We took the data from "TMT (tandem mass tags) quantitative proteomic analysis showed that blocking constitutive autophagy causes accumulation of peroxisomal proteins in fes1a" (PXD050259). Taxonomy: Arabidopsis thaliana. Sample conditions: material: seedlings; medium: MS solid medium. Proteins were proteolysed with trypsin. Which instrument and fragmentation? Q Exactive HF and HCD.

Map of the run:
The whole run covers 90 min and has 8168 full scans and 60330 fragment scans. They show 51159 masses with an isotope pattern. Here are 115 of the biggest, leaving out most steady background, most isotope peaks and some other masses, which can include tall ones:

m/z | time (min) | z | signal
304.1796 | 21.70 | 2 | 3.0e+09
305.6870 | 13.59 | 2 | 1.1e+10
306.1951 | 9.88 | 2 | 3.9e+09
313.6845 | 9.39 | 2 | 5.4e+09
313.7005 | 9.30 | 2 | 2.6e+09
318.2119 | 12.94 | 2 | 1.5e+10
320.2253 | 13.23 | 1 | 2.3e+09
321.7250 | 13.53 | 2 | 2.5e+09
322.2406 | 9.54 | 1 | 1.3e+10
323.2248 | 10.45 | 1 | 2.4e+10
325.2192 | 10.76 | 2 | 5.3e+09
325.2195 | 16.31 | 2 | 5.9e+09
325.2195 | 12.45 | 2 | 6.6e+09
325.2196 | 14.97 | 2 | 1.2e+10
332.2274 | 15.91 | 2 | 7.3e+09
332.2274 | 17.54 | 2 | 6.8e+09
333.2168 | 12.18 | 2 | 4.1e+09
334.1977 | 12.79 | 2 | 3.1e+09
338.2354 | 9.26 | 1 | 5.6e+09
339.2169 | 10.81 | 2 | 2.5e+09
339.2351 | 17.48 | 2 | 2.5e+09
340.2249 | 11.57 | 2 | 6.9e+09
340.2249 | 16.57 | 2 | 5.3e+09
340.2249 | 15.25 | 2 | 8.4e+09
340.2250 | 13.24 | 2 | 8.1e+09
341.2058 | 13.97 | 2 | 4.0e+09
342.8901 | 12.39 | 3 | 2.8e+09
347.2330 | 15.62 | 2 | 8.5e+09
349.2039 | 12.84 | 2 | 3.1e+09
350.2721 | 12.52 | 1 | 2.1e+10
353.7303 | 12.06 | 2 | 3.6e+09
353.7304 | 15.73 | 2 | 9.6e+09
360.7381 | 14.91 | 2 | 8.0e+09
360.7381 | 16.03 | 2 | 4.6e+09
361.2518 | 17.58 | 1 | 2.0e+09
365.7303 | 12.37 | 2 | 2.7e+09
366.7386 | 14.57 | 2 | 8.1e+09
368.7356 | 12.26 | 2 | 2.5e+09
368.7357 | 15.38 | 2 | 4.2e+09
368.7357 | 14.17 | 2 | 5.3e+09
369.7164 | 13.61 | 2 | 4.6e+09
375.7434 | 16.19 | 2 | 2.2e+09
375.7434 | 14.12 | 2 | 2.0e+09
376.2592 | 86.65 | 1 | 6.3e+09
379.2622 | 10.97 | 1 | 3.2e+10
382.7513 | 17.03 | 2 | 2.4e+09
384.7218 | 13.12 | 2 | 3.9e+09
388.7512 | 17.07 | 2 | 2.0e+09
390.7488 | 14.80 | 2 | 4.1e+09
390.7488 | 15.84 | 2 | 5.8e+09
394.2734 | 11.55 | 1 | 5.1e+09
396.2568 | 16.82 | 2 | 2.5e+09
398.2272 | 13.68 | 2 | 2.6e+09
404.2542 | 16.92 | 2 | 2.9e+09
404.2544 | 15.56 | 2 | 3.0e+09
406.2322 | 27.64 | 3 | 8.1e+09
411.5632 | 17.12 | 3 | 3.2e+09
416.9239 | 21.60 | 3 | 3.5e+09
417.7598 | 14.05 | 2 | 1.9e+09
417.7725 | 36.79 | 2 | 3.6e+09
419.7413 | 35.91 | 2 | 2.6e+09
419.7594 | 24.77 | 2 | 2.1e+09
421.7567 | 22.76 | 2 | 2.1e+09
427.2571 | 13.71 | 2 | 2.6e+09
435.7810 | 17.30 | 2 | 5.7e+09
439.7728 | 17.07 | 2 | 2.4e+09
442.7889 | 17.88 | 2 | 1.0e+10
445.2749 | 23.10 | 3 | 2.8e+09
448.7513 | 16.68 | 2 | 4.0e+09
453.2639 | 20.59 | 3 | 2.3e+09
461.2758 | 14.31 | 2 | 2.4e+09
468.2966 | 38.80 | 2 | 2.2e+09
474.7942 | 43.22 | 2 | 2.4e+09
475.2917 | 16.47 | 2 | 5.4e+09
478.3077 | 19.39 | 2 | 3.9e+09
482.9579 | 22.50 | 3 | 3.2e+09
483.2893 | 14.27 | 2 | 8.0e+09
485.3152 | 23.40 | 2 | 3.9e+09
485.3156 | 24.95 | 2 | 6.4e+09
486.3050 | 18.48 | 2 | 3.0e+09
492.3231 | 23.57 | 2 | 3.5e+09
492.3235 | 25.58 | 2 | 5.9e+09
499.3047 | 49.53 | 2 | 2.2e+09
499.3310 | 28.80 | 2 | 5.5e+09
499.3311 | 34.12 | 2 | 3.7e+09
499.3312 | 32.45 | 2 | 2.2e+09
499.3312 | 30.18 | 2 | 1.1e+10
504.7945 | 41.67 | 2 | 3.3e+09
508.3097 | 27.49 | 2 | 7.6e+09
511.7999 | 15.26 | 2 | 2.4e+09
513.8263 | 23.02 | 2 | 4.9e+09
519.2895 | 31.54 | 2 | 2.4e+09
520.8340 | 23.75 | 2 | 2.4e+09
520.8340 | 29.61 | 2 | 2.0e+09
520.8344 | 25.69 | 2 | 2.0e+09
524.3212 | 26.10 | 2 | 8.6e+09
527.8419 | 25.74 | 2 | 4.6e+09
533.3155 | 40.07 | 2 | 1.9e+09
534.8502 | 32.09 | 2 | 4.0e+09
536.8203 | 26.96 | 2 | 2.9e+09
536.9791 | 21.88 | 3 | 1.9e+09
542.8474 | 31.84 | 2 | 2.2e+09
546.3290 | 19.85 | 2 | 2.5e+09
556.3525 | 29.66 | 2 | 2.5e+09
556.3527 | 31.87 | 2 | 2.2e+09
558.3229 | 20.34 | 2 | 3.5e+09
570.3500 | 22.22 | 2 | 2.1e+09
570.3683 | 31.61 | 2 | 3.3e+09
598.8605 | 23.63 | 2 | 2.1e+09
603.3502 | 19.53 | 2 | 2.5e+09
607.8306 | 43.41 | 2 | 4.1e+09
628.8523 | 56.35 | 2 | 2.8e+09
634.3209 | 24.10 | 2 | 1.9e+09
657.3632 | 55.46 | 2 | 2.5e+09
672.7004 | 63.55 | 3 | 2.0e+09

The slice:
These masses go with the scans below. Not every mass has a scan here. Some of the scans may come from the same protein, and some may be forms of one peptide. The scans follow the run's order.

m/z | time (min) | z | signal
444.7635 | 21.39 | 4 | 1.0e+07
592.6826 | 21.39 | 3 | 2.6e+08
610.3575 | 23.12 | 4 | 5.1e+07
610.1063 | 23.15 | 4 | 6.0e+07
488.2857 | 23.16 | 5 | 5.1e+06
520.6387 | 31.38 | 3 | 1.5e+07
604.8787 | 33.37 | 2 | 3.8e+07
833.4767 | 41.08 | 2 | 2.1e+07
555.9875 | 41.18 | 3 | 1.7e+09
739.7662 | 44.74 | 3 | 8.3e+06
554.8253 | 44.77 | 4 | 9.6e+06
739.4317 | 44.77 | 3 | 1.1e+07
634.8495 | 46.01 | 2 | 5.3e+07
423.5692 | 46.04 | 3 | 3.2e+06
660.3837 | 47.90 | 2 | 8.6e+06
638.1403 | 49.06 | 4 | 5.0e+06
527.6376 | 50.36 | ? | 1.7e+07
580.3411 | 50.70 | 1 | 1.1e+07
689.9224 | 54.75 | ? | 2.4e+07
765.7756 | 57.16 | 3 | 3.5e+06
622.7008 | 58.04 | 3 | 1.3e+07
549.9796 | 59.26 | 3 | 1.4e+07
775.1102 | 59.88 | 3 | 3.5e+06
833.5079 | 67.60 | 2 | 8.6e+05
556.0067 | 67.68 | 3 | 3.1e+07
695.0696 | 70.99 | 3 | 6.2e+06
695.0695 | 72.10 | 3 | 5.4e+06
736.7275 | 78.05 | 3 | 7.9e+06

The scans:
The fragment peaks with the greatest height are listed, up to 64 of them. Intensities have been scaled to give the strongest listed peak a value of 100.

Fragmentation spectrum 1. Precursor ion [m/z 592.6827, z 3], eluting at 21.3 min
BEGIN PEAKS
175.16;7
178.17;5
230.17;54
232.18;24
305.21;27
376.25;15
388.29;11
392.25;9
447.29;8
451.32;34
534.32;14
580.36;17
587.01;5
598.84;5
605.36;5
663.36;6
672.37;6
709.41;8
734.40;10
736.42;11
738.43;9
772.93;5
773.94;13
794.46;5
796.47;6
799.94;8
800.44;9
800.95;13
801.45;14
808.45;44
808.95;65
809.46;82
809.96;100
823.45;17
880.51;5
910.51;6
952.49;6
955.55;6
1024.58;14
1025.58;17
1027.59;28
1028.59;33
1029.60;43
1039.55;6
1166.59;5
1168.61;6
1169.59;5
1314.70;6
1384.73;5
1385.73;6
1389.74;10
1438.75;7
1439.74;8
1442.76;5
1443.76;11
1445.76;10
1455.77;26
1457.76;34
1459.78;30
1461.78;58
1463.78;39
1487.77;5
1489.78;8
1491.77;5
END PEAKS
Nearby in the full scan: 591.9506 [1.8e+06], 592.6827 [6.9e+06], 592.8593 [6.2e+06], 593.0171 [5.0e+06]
First choice: [TMTpro]-SK[TMTpro]ENEEK[TMTpro] [fairly high]
Assignments: {"whole tag": 305.21, "b1": 392.25, "y1": 451.32, "b4++": 534.32, "y2": 580.36, "precursor-NH3+++": 587.01, "b5++": 598.84, "b6++": 663.36, "y3": 709.41, "y4": 823.45, "y5": 952.49}

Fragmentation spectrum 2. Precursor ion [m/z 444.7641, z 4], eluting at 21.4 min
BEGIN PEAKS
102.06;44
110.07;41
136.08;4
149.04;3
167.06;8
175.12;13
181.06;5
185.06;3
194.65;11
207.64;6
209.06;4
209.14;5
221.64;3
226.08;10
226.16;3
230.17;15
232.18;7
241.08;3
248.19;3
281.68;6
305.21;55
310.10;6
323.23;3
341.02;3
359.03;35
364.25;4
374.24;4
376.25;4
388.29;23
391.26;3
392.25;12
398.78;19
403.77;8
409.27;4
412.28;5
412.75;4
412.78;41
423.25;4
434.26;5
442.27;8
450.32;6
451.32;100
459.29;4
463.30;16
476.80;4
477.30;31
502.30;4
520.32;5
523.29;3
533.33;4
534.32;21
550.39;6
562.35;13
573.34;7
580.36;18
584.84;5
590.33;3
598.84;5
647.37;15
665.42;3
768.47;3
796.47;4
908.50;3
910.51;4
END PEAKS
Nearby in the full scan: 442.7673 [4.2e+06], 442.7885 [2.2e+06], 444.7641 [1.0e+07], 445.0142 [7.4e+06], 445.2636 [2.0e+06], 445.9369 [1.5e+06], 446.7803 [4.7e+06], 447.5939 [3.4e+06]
Same neutral mass as scan 1, at another charge and at about the same time. Shared peaks include scan 1's b1, b4++, b5++, y1 and y2.
First choice: [TMTpro]-SK[TMTpro]ENEEK[TMTpro] [high]
Assignments: {"E immonium": 102.06, "y1++": 226.16, "y2-H2O++": 281.68, "whole tag": 305.21, "a1": 364.25, "b1": 392.25, "b2-H2O++": 403.77, "b2++": 412.78, "y1": 451.32, "b3++": 477.30, "b4++": 534.32, "y2-H2O": 562.35, "y2": 580.36, "b5-NH3++": 590.33, "b5++": 598.84}

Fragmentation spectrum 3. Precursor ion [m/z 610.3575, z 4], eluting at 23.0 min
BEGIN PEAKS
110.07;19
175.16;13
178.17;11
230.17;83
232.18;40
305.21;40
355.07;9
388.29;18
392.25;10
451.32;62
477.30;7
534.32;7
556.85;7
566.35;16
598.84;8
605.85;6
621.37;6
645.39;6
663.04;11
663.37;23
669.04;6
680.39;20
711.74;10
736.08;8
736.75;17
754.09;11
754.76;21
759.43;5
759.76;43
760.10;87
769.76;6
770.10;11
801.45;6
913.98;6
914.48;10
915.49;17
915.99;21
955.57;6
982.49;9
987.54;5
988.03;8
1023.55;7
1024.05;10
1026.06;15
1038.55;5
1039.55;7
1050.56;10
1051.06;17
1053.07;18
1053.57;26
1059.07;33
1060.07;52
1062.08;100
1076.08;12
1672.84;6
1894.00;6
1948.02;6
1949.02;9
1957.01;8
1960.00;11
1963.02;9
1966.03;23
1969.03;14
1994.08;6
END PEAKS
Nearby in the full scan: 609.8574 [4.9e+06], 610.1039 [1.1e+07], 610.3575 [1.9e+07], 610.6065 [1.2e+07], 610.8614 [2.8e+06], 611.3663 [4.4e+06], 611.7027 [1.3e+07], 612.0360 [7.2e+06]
First choice: [TMTpro]-SK[TMTpro]ENEEK[TMTpro]NDK[TMTpro] selected as M+1 [high]
Assignments: {"whole tag": 305.21, "b1": 392.25, "y1": 451.32, "b3++": 477.30, "b4++": 534.32, "y4++": 556.85, "y2": 566.35, "b5++": 598.84, "precursor-NH3++++": 605.85, "y5++": 621.37, "b9+++": 663.04, "b6++": 663.37, "y3": 680.39}

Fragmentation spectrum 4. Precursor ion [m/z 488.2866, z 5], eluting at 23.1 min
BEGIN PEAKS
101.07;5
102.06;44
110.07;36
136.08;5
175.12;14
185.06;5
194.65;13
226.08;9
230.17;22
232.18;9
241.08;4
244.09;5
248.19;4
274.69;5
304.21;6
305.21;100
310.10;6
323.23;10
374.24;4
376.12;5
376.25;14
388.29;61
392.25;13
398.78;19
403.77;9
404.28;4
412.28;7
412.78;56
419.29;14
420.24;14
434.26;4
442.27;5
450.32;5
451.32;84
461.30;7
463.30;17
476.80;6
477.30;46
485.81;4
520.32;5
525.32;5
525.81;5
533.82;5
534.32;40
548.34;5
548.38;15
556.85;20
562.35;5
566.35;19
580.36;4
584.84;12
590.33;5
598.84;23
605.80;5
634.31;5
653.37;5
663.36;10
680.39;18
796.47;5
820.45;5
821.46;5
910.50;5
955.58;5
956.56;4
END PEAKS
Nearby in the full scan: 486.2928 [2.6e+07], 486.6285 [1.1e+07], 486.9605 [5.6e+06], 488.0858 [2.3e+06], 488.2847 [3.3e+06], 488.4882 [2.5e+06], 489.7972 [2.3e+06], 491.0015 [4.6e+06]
Compared with scan 2, the neutral mass is about 661.37 Da heavier. Shared peaks include that scan's b1, b2++, b3++, b4++, b5++ and y1. Moved by the same mass, divided by the ion's charge: scan 2's y1++ to 556.85 (y4++ here).
First choice: [TMTpro]-SK[TMTpro]ENEEK[TMTpro]NDK[TMTpro] [high]
Assignments: {"E immonium": 102.06, "whole tag": 305.21, "b1": 392.25, "b2-H2O++": 403.77, "b2++": 412.78, "y1": 451.32, "b3++": 477.30, "b4-H2O++": 525.32, "b4-NH3++": 525.81, "b4++": 534.32, "y2-H2O": 548.34, "y4++": 556.85, "y2": 566.35, "b5-NH3++": 590.33, "b5++": 598.84, "b6++": 663.36, "y3": 680.39}

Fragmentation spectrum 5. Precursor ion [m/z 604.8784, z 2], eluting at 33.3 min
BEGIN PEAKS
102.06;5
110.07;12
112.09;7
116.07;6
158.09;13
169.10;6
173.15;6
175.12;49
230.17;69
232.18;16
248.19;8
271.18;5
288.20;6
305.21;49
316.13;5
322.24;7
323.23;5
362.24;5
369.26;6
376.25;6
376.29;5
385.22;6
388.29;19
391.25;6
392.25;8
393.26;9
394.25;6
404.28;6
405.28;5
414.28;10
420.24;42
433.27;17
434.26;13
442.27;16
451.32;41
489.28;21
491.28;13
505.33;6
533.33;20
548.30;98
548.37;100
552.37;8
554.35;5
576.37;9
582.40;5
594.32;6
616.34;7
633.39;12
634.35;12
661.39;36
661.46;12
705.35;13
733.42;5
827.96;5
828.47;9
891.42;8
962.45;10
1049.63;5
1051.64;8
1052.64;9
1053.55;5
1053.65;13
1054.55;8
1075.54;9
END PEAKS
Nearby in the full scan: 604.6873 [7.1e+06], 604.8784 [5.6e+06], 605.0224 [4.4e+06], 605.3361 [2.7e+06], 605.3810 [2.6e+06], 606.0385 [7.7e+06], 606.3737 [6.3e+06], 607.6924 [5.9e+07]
First choice: unidentified

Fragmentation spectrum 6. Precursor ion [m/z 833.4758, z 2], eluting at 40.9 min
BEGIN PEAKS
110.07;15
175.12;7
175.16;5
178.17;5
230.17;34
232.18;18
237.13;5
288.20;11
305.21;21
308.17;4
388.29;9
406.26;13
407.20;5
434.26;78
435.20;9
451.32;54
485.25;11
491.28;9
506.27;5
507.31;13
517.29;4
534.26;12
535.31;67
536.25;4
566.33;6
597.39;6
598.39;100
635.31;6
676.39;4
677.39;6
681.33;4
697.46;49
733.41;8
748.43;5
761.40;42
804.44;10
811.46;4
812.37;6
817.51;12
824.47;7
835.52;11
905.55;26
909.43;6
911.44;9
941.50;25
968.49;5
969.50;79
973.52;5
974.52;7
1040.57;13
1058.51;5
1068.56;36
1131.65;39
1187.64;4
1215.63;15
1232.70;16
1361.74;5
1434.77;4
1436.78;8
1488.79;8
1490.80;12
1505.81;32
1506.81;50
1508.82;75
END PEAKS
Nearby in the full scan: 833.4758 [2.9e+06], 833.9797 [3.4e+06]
First choice: [TMTpro]-ETPEAHVFK[TMTpro] [high]
Assignments: {"H immonium": 110.07, "int(HV)": 237.13, "whole tag": 305.21, "int(AHV)": 308.17, "a1": 406.26, "b1": 434.26, "int(PEAH)": 435.20, "y1": 451.32, "b6++": 485.25, "a2": 507.31, "b2-H2O": 517.29, "int(PEAHV)": 534.26, "b2": 535.31, "y7++": 566.33, "y2": 598.39, "y3": 697.46, "a4": 733.41, "b4": 761.40, "precursor-H2O++": 824.47, "y5": 905.55, "a6": 941.50, "b6": 969.50, "a7": 1040.57, "b7": 1068.56, "y7": 1131.65, "a8": 1187.64, "b8": 1215.63, "y8": 1232.70}

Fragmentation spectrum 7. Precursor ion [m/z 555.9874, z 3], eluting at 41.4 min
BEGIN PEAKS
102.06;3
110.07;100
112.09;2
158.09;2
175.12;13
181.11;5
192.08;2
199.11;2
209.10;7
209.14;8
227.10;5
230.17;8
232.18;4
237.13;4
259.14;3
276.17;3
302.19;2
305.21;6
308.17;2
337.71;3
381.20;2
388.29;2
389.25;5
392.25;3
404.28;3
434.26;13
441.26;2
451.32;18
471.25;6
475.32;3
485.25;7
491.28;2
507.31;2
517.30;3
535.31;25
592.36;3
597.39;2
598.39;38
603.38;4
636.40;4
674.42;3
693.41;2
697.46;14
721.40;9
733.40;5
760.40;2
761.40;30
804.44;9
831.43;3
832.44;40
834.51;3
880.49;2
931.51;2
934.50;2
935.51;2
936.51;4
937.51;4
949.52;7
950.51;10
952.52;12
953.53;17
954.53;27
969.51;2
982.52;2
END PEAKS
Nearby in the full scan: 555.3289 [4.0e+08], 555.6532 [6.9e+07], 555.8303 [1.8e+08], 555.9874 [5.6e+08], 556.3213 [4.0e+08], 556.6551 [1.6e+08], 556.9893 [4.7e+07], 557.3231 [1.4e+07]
The same neutral mass as scan 6, at another charge and at about the same time. The peaks in common include that scan's b1, b2, b4, b6++, y1, y2 and y3.
First choice: [TMTpro]-ETPEAHVFK[TMTpro] [high]
Assignments: {"E immonium": 102.06, "H immonium": 110.07, "int(AH-CO)": 181.11, "int(TP)": 199.11, "int(AH)": 209.10, "int(HV-CO)": 209.14, "int(PE)": 227.10, "int(HV)": 237.13, "whole tag": 305.21, "int(AHV)": 308.17, "b1": 434.26, "y1": 451.32, "b6++": 485.25, "a2": 507.31, "b2-H2O": 517.30, "b2": 535.31, "y2": 598.39, "y3": 697.46, "a4": 733.40, "b4": 761.40, "a5": 804.44, "b5": 832.44, "y4": 834.51}

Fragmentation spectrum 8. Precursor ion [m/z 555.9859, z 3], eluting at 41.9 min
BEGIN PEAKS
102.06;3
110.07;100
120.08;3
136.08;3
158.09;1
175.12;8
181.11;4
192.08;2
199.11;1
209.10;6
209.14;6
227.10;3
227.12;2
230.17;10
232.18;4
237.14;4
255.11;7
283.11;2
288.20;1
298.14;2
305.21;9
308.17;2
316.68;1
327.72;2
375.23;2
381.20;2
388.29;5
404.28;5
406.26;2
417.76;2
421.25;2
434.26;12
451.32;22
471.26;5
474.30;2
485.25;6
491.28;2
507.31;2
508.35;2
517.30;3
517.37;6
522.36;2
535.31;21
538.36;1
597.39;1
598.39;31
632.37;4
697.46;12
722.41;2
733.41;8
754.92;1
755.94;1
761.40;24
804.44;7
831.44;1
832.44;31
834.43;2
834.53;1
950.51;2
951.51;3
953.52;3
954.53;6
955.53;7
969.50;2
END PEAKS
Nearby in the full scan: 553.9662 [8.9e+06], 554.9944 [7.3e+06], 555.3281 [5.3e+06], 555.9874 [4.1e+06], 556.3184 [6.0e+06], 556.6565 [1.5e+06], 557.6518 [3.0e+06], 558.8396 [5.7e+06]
Same neutral mass as scan 6, in a different charge state. Recurring here: that scan's b1, b2, b4, b6, b6++, y1, y2 and y3.
First choice: [TMTpro]-ETPEAHVFK[TMTpro] [high]
Assignments: {"E immonium": 102.06, "H immonium": 110.07, "F immonium": 120.08, "int(AH-CO)": 181.11, "int(TP)": 199.11, "int(AH)": 209.10, "int(HV-CO)": 209.14, "int(PE)": 227.10, "int(HV)": 237.14, "int(PEA)": 298.14, "whole tag": 305.21, "int(AHV)": 308.17, "a1": 406.26, "y4++": 417.76, "b1": 434.26, "y1": 451.32, "b6++": 485.25, "a2": 507.31, "b2-H2O": 517.30, "b2": 535.31, "y2": 598.39, "y3": 697.46, "b4": 761.40, "a5": 804.44, "b5": 832.44, "b6": 969.50}

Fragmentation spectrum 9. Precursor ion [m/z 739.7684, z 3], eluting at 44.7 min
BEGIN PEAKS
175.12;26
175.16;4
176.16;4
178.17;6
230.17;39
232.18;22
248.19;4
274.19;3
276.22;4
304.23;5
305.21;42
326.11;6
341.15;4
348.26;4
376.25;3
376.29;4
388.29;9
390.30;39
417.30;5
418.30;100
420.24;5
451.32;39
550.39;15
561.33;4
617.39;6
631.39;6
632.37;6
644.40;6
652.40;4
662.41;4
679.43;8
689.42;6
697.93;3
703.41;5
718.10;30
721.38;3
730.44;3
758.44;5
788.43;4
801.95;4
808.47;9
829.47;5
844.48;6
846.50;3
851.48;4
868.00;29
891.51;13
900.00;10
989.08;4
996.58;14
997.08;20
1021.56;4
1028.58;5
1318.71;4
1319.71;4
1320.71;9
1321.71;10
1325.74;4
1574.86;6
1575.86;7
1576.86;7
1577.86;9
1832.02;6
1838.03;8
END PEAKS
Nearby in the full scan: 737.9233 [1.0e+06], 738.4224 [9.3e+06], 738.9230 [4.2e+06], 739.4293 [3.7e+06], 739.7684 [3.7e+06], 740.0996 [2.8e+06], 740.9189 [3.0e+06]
First choice: [TMTpro]-LPENAK[TMTpro]M[Oxidation]EEVK[TMTpro] selected as M+1 [high]
Assignments: {"whole tag": 305.21, "int(PEN)": 341.15, "a1": 390.30, "b1": 418.30, "y1": 451.32, "y2": 550.39, "b6++": 631.39, "b3": 644.40, "y3": 679.43, "precursor-CH4SO+++": 718.10, "a4": 730.44, "b4": 758.44, "y4": 808.47, "b5": 829.47, "int(PENAK[TMTpro])": 844.48, "y10-CH4SO++": 868.00, "y5-CH4SO": 891.51, "y10++": 900.00}

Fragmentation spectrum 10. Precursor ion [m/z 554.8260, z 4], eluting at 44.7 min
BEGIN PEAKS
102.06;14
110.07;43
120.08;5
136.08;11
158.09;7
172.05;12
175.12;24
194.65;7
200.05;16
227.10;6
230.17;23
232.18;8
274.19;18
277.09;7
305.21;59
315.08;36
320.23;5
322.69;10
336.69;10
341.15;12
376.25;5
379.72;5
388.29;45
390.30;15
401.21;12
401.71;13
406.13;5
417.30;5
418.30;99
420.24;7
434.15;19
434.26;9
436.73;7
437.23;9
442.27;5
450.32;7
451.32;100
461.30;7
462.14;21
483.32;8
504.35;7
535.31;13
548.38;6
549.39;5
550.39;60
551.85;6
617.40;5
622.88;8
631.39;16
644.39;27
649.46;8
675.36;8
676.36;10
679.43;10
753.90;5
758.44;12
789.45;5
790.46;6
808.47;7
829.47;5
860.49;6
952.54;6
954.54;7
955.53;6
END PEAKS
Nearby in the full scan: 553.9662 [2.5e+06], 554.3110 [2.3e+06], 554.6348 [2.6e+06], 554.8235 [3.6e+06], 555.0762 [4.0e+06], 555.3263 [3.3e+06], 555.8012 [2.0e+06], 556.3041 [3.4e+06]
First choice: [TMTpro]-LPENAK[TMTpro]M[Oxidation]EEVK[TMTpro] [high]
Assignments: {"E immonium": 102.06, "whole tag": 305.21, "int(PEN)": 341.15, "a1": 390.30, "int(M[Oxidation]EE)": 406.13, "b1": 418.30, "y1": 451.32, "y2": 550.39, "b6-NH3++": 622.88, "b6++": 631.39, "b3": 644.39, "y3": 679.43, "b4": 758.44, "y4": 808.47, "b5": 829.47}

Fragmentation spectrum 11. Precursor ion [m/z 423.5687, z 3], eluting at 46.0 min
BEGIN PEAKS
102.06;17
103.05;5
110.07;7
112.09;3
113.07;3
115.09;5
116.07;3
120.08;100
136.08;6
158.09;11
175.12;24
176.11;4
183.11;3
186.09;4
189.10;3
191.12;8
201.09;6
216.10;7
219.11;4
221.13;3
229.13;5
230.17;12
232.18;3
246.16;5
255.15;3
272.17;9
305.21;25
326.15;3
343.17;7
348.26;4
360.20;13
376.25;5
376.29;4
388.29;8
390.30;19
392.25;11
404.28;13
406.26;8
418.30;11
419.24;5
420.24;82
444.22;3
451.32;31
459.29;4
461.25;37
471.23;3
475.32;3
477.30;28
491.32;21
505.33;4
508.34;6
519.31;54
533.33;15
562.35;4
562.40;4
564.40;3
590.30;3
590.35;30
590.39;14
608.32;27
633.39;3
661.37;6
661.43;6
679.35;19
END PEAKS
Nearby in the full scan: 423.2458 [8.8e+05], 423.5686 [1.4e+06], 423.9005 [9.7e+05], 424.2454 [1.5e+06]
First choice: [TMTpro]-DVAAFTNAR [high]
Assignments: {"R-NH3 immonium": 112.09, "F immonium": 120.08, "y1-NH3": 158.09, "y1": 175.12, "int(NA)": 186.09, "int(AF-CO)": 191.12, "int(TN)": 216.10, "int(AF)": 219.11, "y2-NH3": 229.13, "y2": 246.16, "whole tag": 305.21, "y3-NH3": 343.17, "y3": 360.20, "a1": 392.25, "b1": 420.24, "y4-NH3": 444.22, "y4": 461.25, "a2": 491.32, "b2": 519.31, "a3": 562.35, "y5-H2O": 590.30, "b3": 590.35, "y5": 608.32, "y6": 679.35}

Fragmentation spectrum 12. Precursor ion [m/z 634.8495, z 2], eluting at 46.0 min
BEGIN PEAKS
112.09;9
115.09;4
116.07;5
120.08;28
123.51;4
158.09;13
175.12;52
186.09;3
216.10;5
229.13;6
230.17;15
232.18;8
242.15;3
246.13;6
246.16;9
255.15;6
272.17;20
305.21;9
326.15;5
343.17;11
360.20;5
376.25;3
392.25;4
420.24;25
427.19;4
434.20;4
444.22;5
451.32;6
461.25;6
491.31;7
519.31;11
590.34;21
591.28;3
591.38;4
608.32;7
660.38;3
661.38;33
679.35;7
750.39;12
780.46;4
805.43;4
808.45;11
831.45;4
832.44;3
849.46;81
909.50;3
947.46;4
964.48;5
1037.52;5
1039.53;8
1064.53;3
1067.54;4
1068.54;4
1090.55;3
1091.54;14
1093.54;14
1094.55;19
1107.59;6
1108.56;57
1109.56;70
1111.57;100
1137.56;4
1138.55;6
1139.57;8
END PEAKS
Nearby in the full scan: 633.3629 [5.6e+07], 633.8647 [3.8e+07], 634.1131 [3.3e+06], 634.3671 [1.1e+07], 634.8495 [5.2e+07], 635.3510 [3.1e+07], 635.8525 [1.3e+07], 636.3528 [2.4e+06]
The same neutral mass as scan 11, at another charge and at about the same time. The peaks in common include that scan's b2, b3, y1, y2, y3, y4, y5 and y6.
First choice: [TMTpro]-DVAAFTNAR [high]
Assignments: {"R-NH3 immonium": 112.09, "F immonium": 120.08, "y1-NH3": 158.09, "y1": 175.12, "int(NA)": 186.09, "int(TN)": 216.10, "y2-NH3": 229.13, "int(VAA)": 242.15, "y2": 246.16, "whole tag": 305.21, "y3-NH3": 343.17, "y3": 360.20, "a1": 392.25, "b1": 420.24, "int(AFTN)": 434.20, "y4-NH3": 444.22, "y4": 461.25, "a2": 491.31, "b2": 519.31, "b3": 590.34, "y5-NH3": 591.28, "y5": 608.32, "b4": 661.38, "y6": 679.35, "y7": 750.39, "a5": 780.46, "b5": 808.45, "y8-H2O": 831.45, "y8-NH3": 832.44, "y8": 849.46, "b6": 909.50}

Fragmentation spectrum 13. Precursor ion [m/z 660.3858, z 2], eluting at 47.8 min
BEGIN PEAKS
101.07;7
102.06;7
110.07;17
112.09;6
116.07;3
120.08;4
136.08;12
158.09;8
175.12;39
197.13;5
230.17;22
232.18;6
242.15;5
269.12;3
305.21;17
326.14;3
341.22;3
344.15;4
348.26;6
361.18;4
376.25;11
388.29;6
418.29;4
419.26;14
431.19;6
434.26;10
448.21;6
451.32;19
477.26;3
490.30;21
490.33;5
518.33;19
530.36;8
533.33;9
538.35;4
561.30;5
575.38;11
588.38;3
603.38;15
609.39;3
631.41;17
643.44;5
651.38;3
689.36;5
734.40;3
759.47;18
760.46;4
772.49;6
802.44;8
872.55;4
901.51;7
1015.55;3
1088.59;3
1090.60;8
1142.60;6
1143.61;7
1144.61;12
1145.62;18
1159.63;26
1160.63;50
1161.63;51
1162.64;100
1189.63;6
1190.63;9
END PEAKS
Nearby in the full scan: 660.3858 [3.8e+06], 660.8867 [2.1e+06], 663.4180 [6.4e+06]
First choice: [TMTpro]-NVLQISGER [high]
Assignments: {"Q immonium": 101.07, "E immonium": 102.06, "R-NH3 immonium": 112.09, "y1-NH3": 158.09, "y1": 175.12, "whole tag": 305.21, "int(VLQ)": 341.22, "y3-NH3": 344.15, "y3": 361.18, "b1": 419.26, "y4-NH3": 431.19, "y4": 448.21, "a2": 490.33, "b2": 518.33, "y5": 561.30, "b3": 631.41, "precursor-H2O++": 651.38, "y6": 689.36, "b4": 759.47, "y7": 802.44, "b5": 872.55, "y8": 901.51}

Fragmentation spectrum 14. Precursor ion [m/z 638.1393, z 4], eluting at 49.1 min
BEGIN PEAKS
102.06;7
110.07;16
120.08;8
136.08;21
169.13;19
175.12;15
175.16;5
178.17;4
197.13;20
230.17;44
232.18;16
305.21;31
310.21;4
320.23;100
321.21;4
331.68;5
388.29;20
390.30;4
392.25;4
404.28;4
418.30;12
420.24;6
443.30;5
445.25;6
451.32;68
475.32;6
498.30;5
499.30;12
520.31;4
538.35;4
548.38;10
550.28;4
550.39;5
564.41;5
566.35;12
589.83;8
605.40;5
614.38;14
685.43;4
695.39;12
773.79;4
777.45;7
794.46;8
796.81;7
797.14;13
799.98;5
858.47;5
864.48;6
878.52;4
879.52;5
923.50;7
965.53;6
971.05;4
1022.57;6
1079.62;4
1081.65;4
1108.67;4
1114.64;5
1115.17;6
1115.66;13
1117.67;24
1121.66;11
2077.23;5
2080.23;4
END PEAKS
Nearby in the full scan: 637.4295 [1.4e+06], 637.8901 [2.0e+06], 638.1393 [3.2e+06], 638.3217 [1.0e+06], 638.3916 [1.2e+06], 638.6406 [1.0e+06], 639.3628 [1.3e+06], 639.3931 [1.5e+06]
First choice: [TMTpro]-K[TMTpro]EEVK[TMTpro]VEVEDK[TMTpro] selected as M+1 [high]
Assignments: {"E immonium": 102.06, "whole tag": 305.21, "y1": 451.32, "b3++": 498.30, "y2": 566.35, "y3": 695.39, "y4": 794.46, "y5": 923.50, "y6": 1022.57, "b10-H2O": 2080.23}

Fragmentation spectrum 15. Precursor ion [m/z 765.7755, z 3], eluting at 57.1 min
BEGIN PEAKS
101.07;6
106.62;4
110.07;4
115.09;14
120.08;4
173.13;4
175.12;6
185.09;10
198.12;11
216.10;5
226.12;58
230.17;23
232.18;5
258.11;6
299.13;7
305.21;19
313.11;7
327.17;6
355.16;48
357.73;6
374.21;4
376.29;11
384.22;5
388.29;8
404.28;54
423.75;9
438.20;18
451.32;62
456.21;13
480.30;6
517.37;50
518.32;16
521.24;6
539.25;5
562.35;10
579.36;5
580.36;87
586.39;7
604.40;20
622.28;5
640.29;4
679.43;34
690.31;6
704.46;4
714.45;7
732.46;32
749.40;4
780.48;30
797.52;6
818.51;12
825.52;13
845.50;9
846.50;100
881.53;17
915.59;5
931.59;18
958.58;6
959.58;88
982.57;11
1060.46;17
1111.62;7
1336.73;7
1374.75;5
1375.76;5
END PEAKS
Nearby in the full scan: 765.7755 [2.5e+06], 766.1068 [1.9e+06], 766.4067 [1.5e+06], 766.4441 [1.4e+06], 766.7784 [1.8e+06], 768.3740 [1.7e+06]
First choice: [TMTpro]-VISQNLPQETTTVEK[TMTpro] [high]
Assignments: {"Q immonium": 101.07, "int(PQ-CO)": 198.12, "int(SQ)": 216.10, "int(PQ)": 226.12, "int(QE)": 258.11, "whole tag": 305.21, "int(PQE)": 355.16, "a1": 376.29, "b1": 404.28, "y1": 451.32, "int(PQET)": 456.21, "b2": 517.37, "y2-H2O": 562.35, "y2": 580.36, "b3-H2O": 586.39, "b3": 604.40, "y3": 679.43, "a4": 704.46, "b4-H2O": 714.45, "b4": 732.46, "y4": 780.48, "a5": 818.51, "b5": 846.50, "y5": 881.53, "a6": 931.59, "b6": 959.58, "y6": 982.57, "y7": 1111.62, "y9": 1336.73}
Probable second peptide in the scan: [TMTpro]-VGGPPLPSGGLPGTDNSDQAR, charge 3, m/z 766.07; its peaks: y1 175.12, y3 374.21, b3 518.32, y6 690.31, b6 825.52, y10 1060.46

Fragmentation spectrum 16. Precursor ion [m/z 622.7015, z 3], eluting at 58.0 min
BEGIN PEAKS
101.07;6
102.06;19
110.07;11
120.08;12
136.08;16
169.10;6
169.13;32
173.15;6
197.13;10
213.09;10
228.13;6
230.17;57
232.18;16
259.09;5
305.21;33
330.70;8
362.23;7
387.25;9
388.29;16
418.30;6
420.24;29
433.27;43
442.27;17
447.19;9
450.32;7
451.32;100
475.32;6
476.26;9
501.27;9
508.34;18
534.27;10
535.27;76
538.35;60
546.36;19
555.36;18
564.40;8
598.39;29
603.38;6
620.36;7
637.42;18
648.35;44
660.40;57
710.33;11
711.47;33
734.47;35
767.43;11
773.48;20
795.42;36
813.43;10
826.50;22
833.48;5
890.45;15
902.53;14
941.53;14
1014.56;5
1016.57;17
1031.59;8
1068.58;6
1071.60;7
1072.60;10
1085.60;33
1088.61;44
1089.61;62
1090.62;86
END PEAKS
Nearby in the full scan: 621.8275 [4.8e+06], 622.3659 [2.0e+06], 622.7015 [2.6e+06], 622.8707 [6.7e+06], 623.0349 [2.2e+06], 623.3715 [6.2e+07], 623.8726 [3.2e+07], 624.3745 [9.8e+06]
First choice: [TMTpro]-QLNLEETPVSK[TMTpro] [high]
Assignments: {"Q immonium": 101.07, "E immonium": 102.06, "whole tag": 305.21, "b1": 433.27, "y1": 451.32, "y2": 538.35, "b2": 546.36, "y3": 637.42, "b3": 660.40, "y4": 734.47, "b4": 773.48, "b5": 902.53}

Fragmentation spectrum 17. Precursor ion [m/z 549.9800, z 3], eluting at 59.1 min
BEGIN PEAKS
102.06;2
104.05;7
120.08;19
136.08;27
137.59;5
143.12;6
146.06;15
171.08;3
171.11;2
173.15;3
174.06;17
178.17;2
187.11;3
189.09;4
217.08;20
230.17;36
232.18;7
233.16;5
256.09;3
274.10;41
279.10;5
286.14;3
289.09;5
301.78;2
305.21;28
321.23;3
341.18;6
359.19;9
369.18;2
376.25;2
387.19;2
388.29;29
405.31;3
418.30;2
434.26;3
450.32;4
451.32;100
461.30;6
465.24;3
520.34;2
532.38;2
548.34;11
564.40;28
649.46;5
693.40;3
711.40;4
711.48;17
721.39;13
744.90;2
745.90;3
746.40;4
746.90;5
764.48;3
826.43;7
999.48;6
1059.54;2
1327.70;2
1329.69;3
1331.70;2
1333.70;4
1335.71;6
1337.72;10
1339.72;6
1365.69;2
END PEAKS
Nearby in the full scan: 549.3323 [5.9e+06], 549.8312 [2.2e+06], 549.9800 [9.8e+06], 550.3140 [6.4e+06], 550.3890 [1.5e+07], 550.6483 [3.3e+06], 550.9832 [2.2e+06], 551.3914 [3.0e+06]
First choice: [Acetyl]-MDK[TMTpro]YDVVK[TMTpro] [high]
Assignments: {"M immonium": 104.05, "Y immonium": 136.08, "a1": 146.06, "b1": 174.06, "b2": 289.09, "whole tag": 305.21, "y1": 451.32, "y2-H2O": 532.38, "y3": 649.46, "a3": 693.40, "int(DK[TMTpro]Y)": 711.40, "b3": 721.39, "y4": 764.48, "int(DK[TMTpro]YD)": 826.43, "b5": 999.48}

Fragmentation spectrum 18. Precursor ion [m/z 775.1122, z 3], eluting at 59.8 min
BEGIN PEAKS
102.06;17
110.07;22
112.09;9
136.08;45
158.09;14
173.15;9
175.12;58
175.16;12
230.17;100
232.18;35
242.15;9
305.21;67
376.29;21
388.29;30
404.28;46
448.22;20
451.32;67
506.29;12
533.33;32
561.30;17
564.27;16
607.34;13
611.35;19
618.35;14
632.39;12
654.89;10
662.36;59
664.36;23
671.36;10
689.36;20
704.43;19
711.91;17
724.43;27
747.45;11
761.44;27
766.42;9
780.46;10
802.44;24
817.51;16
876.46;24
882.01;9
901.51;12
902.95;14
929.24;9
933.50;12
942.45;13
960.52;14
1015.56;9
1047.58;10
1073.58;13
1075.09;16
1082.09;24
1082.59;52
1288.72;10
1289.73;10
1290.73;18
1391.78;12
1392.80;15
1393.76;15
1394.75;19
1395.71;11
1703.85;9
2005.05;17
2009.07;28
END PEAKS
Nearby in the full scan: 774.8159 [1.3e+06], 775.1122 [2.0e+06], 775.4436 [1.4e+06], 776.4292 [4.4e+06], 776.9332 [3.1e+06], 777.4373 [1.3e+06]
Compared with scan 13, the neutral mass is about 1003.56 Da heavier. The peaks in common include that scan's y1, y4, y5, y6, y7 and y8.
First choice: [TMTpro]-VEVEDK[TMTpro]NVLQISGER [high]
Assignments: {"E immonium": 102.06, "R-NH3 immonium": 112.09, "y1-NH3": 158.09, "y1": 175.12, "whole tag": 305.21, "a1": 376.29, "b1": 404.28, "y4": 448.22, "b2": 533.33, "y5": 561.30, "b3": 632.39, "b6++": 654.89, "y6": 689.36, "b7++": 711.91, "y10++": 724.43, "b4": 761.44, "y7": 802.44, "b5": 876.46, "b10++": 882.01, "y8": 901.51, "y14++": 960.52, "y9": 1015.56}

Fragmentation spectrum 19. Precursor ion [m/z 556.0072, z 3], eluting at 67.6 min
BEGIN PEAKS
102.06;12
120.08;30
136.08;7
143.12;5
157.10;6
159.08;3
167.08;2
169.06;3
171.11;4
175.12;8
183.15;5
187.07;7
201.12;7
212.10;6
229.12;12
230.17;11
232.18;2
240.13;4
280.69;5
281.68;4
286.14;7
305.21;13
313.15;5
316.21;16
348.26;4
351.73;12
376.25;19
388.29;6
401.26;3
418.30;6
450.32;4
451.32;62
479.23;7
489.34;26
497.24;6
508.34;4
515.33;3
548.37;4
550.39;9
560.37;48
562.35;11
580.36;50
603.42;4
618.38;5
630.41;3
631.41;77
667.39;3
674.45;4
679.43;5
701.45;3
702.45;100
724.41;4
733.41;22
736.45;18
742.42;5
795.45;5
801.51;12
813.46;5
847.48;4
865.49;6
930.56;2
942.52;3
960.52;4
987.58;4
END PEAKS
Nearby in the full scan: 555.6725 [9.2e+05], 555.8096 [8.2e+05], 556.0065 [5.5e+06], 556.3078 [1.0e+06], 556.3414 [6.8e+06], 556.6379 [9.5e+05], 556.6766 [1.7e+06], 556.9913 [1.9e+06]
First choice: [TMTpro]-AIAAAVEGVEK[TMTpro] [fairly high]; alternatively [TMTpro]-ALAAAVEGVEK[TMTpro] [very low]
Mass alone cannot separate the I and L versions.
Assignments for the first candidate: {"E immonium": 102.06, "int(AV-CO)": 143.12, "int(GV)": 157.10, "int(EG-CO)": 159.08, "int(EG-H2O)": 169.06, "int(AV)": 171.11, "int(EG)": 187.07, "int(VE-CO)": 201.12, "int(VE)": 229.12, "y2-H2O++": 281.68, "int(VEG)": 286.14, "whole tag": 305.21, "a1": 348.26, "b1": 376.25, "y1": 451.32, "b2": 489.34, "b3": 560.37, "y2-H2O": 562.35, "y2": 580.36, "a4": 603.42, "b4": 631.41, "a5": 674.45, "y3": 679.43, "b5": 702.45, "y4": 736.45, "b6": 801.51, "y5-H2O": 847.48, "y5": 865.49, "b7": 930.56, "b8": 987.58}

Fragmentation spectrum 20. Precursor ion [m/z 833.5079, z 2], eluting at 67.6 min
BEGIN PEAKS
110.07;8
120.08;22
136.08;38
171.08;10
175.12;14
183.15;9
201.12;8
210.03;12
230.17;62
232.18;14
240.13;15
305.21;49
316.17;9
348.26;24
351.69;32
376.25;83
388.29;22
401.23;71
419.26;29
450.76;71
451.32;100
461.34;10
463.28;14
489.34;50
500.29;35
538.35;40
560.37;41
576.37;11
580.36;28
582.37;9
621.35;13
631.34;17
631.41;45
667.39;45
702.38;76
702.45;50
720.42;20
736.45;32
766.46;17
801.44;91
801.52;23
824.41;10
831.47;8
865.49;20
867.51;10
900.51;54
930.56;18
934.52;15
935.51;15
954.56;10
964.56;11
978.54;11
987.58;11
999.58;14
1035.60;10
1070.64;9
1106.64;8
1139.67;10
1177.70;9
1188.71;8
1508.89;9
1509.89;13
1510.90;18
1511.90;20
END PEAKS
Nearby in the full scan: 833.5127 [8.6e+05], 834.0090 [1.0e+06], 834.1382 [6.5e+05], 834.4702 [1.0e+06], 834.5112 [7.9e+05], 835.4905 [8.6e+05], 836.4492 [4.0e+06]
The same neutral mass as scan 19, in a different charge state and at about the same time. The peaks in common include scan 19's b5, b6, b7, b8, y1, y2, y4 and y5.
First choice: [TMTpro]-AIAAAVEGVEK[TMTpro] [fairly high]; alternatively [TMTpro]-ALAAAVEGVEK[TMTpro] [very low]
Mass alone cannot separate the I and L versions.
Assignments for the first candidate: {"whole tag": 305.21, "a1": 348.26, "b1": 376.25, "y1": 451.32, "a2": 461.34, "b2": 489.34, "b3": 560.37, "y2": 580.36, "b4": 631.41, "b5": 702.45, "y4": 736.45, "b6": 801.52, "y5": 865.49, "b7": 930.56, "y6": 964.56, "b8": 987.58, "y7": 1035.60, "y8": 1106.64}

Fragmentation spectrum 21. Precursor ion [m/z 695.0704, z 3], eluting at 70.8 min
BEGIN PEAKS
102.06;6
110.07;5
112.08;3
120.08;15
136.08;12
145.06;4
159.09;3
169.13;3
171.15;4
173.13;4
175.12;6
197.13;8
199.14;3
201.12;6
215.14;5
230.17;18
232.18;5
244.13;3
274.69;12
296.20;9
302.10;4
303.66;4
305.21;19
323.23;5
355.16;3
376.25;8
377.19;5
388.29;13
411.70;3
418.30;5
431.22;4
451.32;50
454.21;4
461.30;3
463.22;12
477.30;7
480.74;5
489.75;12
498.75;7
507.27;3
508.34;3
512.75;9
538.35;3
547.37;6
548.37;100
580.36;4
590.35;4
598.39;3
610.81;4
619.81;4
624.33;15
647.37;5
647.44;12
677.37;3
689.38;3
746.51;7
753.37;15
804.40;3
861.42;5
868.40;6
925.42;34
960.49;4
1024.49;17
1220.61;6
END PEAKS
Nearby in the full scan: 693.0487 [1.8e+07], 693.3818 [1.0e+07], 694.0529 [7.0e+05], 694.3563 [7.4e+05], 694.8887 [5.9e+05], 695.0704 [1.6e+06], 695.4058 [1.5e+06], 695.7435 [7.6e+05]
First choice: [TMTpro]-ATM[Oxidation]EN[Deamidated]GVLTVVVPK[TMTpro] [high]
Assignments: {"E immonium": 102.06, "int(VP-CO)": 169.13, "int(VV-CO)": 171.15, "int(TV-CO)": 173.13, "int(VP)": 197.13, "int(VV)": 199.14, "int(TV)": 201.12, "int(LT)": 215.14, "y2++": 274.69, "int(VVP)": 296.20, "int(EN[Deamidated]G)": 302.10, "whole tag": 305.21, "b1": 376.25, "y1": 451.32, "b2": 477.30, "y2": 548.37, "b3": 624.33, "y3": 647.44, "b4-CH4SO": 689.38, "y4": 746.51, "b4": 753.37, "b5-CH4SO": 804.40, "b6-CH4SO": 861.42, "b5": 868.40, "b6": 925.42, "b7-CH4SO": 960.49, "b7": 1024.49, "b9-H2O": 1220.61}

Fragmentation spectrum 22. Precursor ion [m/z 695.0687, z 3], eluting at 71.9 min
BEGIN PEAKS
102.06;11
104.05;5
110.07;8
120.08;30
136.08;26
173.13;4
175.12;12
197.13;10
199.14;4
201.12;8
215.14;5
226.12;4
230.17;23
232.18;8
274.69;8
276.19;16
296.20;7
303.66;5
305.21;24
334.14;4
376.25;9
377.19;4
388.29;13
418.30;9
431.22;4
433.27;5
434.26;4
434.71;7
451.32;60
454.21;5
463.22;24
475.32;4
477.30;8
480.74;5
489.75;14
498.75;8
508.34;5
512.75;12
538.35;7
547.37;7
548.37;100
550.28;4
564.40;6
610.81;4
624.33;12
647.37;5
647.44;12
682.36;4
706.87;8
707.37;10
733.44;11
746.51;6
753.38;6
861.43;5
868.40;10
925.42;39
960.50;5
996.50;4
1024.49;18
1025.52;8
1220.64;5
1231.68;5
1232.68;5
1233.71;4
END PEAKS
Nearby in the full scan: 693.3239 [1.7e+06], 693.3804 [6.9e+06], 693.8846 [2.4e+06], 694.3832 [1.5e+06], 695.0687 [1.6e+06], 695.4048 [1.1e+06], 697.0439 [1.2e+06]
The same precursor as scan 21. Recurring here: that scan's b5, b6, b7, y1, y2, y2++, y3 and y4.
First choice: [TMTpro]-ATM[Oxidation]EN[Deamidated]GVLTVVVPK[TMTpro] [high]
Assignments: {"E immonium": 102.06, "M immonium": 104.05, "int(TV-CO)": 173.13, "int(VP)": 197.13, "int(VV)": 199.14, "int(TV)": 201.12, "int(LT)": 215.14, "y2++": 274.69, "int(VVP)": 296.20, "whole tag": 305.21, "b1": 376.25, "y1": 451.32, "b2": 477.30, "y2": 548.37, "b3": 624.33, "y3": 647.44, "y4": 746.51, "b4": 753.38, "b6-CH4SO": 861.43, "b5": 868.40, "b6": 925.42, "b7-CH4SO": 960.50, "a7": 996.50, "b7": 1024.49}

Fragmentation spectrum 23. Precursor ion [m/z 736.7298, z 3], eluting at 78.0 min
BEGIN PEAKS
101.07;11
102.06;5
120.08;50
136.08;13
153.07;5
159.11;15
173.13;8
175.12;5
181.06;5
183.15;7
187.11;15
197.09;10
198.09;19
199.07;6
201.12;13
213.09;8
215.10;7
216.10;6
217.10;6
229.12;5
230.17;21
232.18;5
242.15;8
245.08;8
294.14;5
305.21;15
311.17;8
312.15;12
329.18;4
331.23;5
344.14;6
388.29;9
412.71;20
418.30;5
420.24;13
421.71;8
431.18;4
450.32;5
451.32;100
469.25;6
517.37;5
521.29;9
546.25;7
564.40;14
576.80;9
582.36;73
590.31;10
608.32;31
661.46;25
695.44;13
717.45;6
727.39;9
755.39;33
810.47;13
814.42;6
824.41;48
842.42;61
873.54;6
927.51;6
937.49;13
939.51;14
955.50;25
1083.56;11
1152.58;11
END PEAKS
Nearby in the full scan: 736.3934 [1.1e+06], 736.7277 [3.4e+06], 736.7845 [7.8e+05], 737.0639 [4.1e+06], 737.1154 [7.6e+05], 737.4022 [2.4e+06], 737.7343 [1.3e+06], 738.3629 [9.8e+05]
First choice: [TMTpro]-DTSFSLQSVEDIMK[TMTpro] [high]
Assignments: {"Q immonium": 101.07, "E immonium": 102.06, "F immonium": 120.08, "int(SV-CO)": 159.11, "int(SL-CO)": 173.13, "int(SV)": 187.11, "int(QS-H2O)": 198.09, "int(SL)": 201.12, "int(QS)": 216.10, "int(VE)": 229.12, "int(LQ)": 242.15, "int(ED)": 245.08, "whole tag": 305.21, "int(SLQ-H2O)": 311.17, "int(SLQ)": 329.18, "int(VED)": 344.14, "b1": 420.24, "int(SVED)": 431.18, "y1": 451.32, "b2": 521.29, "y2": 582.36, "b3-H2O": 590.31, "b3": 608.32, "y3": 695.44, "y10++": 727.39, "b4": 755.39, "y4": 810.47, "a5": 814.42, "b5-H2O": 824.41, "b5": 842.42, "a6": 927.51, "b6-H2O": 937.49, "y5": 939.51, "b6": 955.50, "b7": 1083.56, "b8-H2O": 1152.58}

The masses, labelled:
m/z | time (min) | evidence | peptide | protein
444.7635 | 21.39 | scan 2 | [TMTpro]-SK[TMTpro]ENEEK[TMTpro] | HSP18.1
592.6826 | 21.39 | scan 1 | [TMTpro]-SK[TMTpro]ENEEK[TMTpro] | HSP18.1
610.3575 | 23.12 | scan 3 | [TMTpro]-SK[TMTpro]ENEEK[TMTpro]NDK[TMTpro] selected as M+1 | HSP18.1
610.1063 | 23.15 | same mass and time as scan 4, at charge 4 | [TMTpro]-SK[TMTpro]ENEEK[TMTpro]NDK[TMTpro] | HSP18.1
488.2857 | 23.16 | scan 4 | [TMTpro]-SK[TMTpro]ENEEK[TMTpro]NDK[TMTpro] | HSP18.1
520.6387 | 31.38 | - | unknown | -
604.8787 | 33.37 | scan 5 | unknown | -
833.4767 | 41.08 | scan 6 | [TMTpro]-ETPEAHVFK[TMTpro] | HSP18.1 (or a close relative)
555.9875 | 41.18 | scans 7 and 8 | [TMTpro]-ETPEAHVFK[TMTpro] | HSP18.1 (or a close relative)
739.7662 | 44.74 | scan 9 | [TMTpro]-LPENAK[TMTpro]M[Oxidation]EEVK[TMTpro] selected as M+1 | HSP18.1
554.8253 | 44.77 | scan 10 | [TMTpro]-LPENAK[TMTpro]M[Oxidation]EEVK[TMTpro] | HSP18.1
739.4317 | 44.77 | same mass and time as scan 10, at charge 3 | [TMTpro]-LPENAK[TMTpro]M[Oxidation]EEVK[TMTpro] | HSP18.1
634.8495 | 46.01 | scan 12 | [TMTpro]-DVAAFTNAR | HSP18.1
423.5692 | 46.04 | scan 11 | [TMTpro]-DVAAFTNAR | HSP18.1
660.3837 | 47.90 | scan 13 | [TMTpro]-NVLQISGER | HSP18.1
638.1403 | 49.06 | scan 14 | [TMTpro]-K[TMTpro]EEVK[TMTpro]VEVEDK[TMTpro] selected as M+1 | HSP18.1
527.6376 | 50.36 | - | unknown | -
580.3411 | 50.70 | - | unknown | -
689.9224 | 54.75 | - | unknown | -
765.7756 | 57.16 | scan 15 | [TMTpro]-VISQNLPQETTTVEK[TMTpro] | CBSCBSPB4
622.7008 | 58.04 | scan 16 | [TMTpro]-QLNLEETPVSK[TMTpro] | CBSCBSPB4
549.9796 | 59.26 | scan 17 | [Acetyl]-MDK[TMTpro]YDVVK[TMTpro] | SRK2G
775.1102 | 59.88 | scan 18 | [TMTpro]-VEVEDK[TMTpro]NVLQISGER | HSP18.1
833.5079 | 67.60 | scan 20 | [TMTpro]-AIAAAVEGVEK[TMTpro] | CBSCBSPB4 (or a close relative)
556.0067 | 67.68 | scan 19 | [TMTpro]-AIAAAVEGVEK[TMTpro] | CBSCBSPB4 (or a close relative)
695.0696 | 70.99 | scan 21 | [TMTpro]-ATM[Oxidation]EN[Deamidated]GVLTVVVPK[TMTpro] | HSP18.1
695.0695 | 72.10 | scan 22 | [TMTpro]-ATM[Oxidation]EN[Deamidated]GVLTVVVPK[TMTpro] | HSP18.1
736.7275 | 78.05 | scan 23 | [TMTpro]-DTSFSLQSVEDIMK[TMTpro] | SRK2G

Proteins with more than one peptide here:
- Scans 1, 2, 3, 4, 6, 7, 8, 9, 10, 11, 12, 13, 14, 18, 21 and 22: 9 peptides of 18.1 kDa class I heat shock protein (HSP18.1, P19037). These scans cover residues 45-53, 58-66, 74-103 and 120-144 of its 161 residues. 1 of the peptides could also come from a close relative.
- Scans 15, 16, 19 and 20: 3 peptides of CBS domain-containing protein CBSCBSPB4 (CBSCBSPB4, Q0WLC7). These scans cover residues 121-131, 195-205 and 285-299 of its 548 residues. 1 of the peptides could also come from a close relative.
- Scans 17 and 23: 2 peptides of Serine/threonine-protein kinase SRK2G (SRK2G, P43292). These scans cover residues 1-8 and 280-293 of its 353 residues.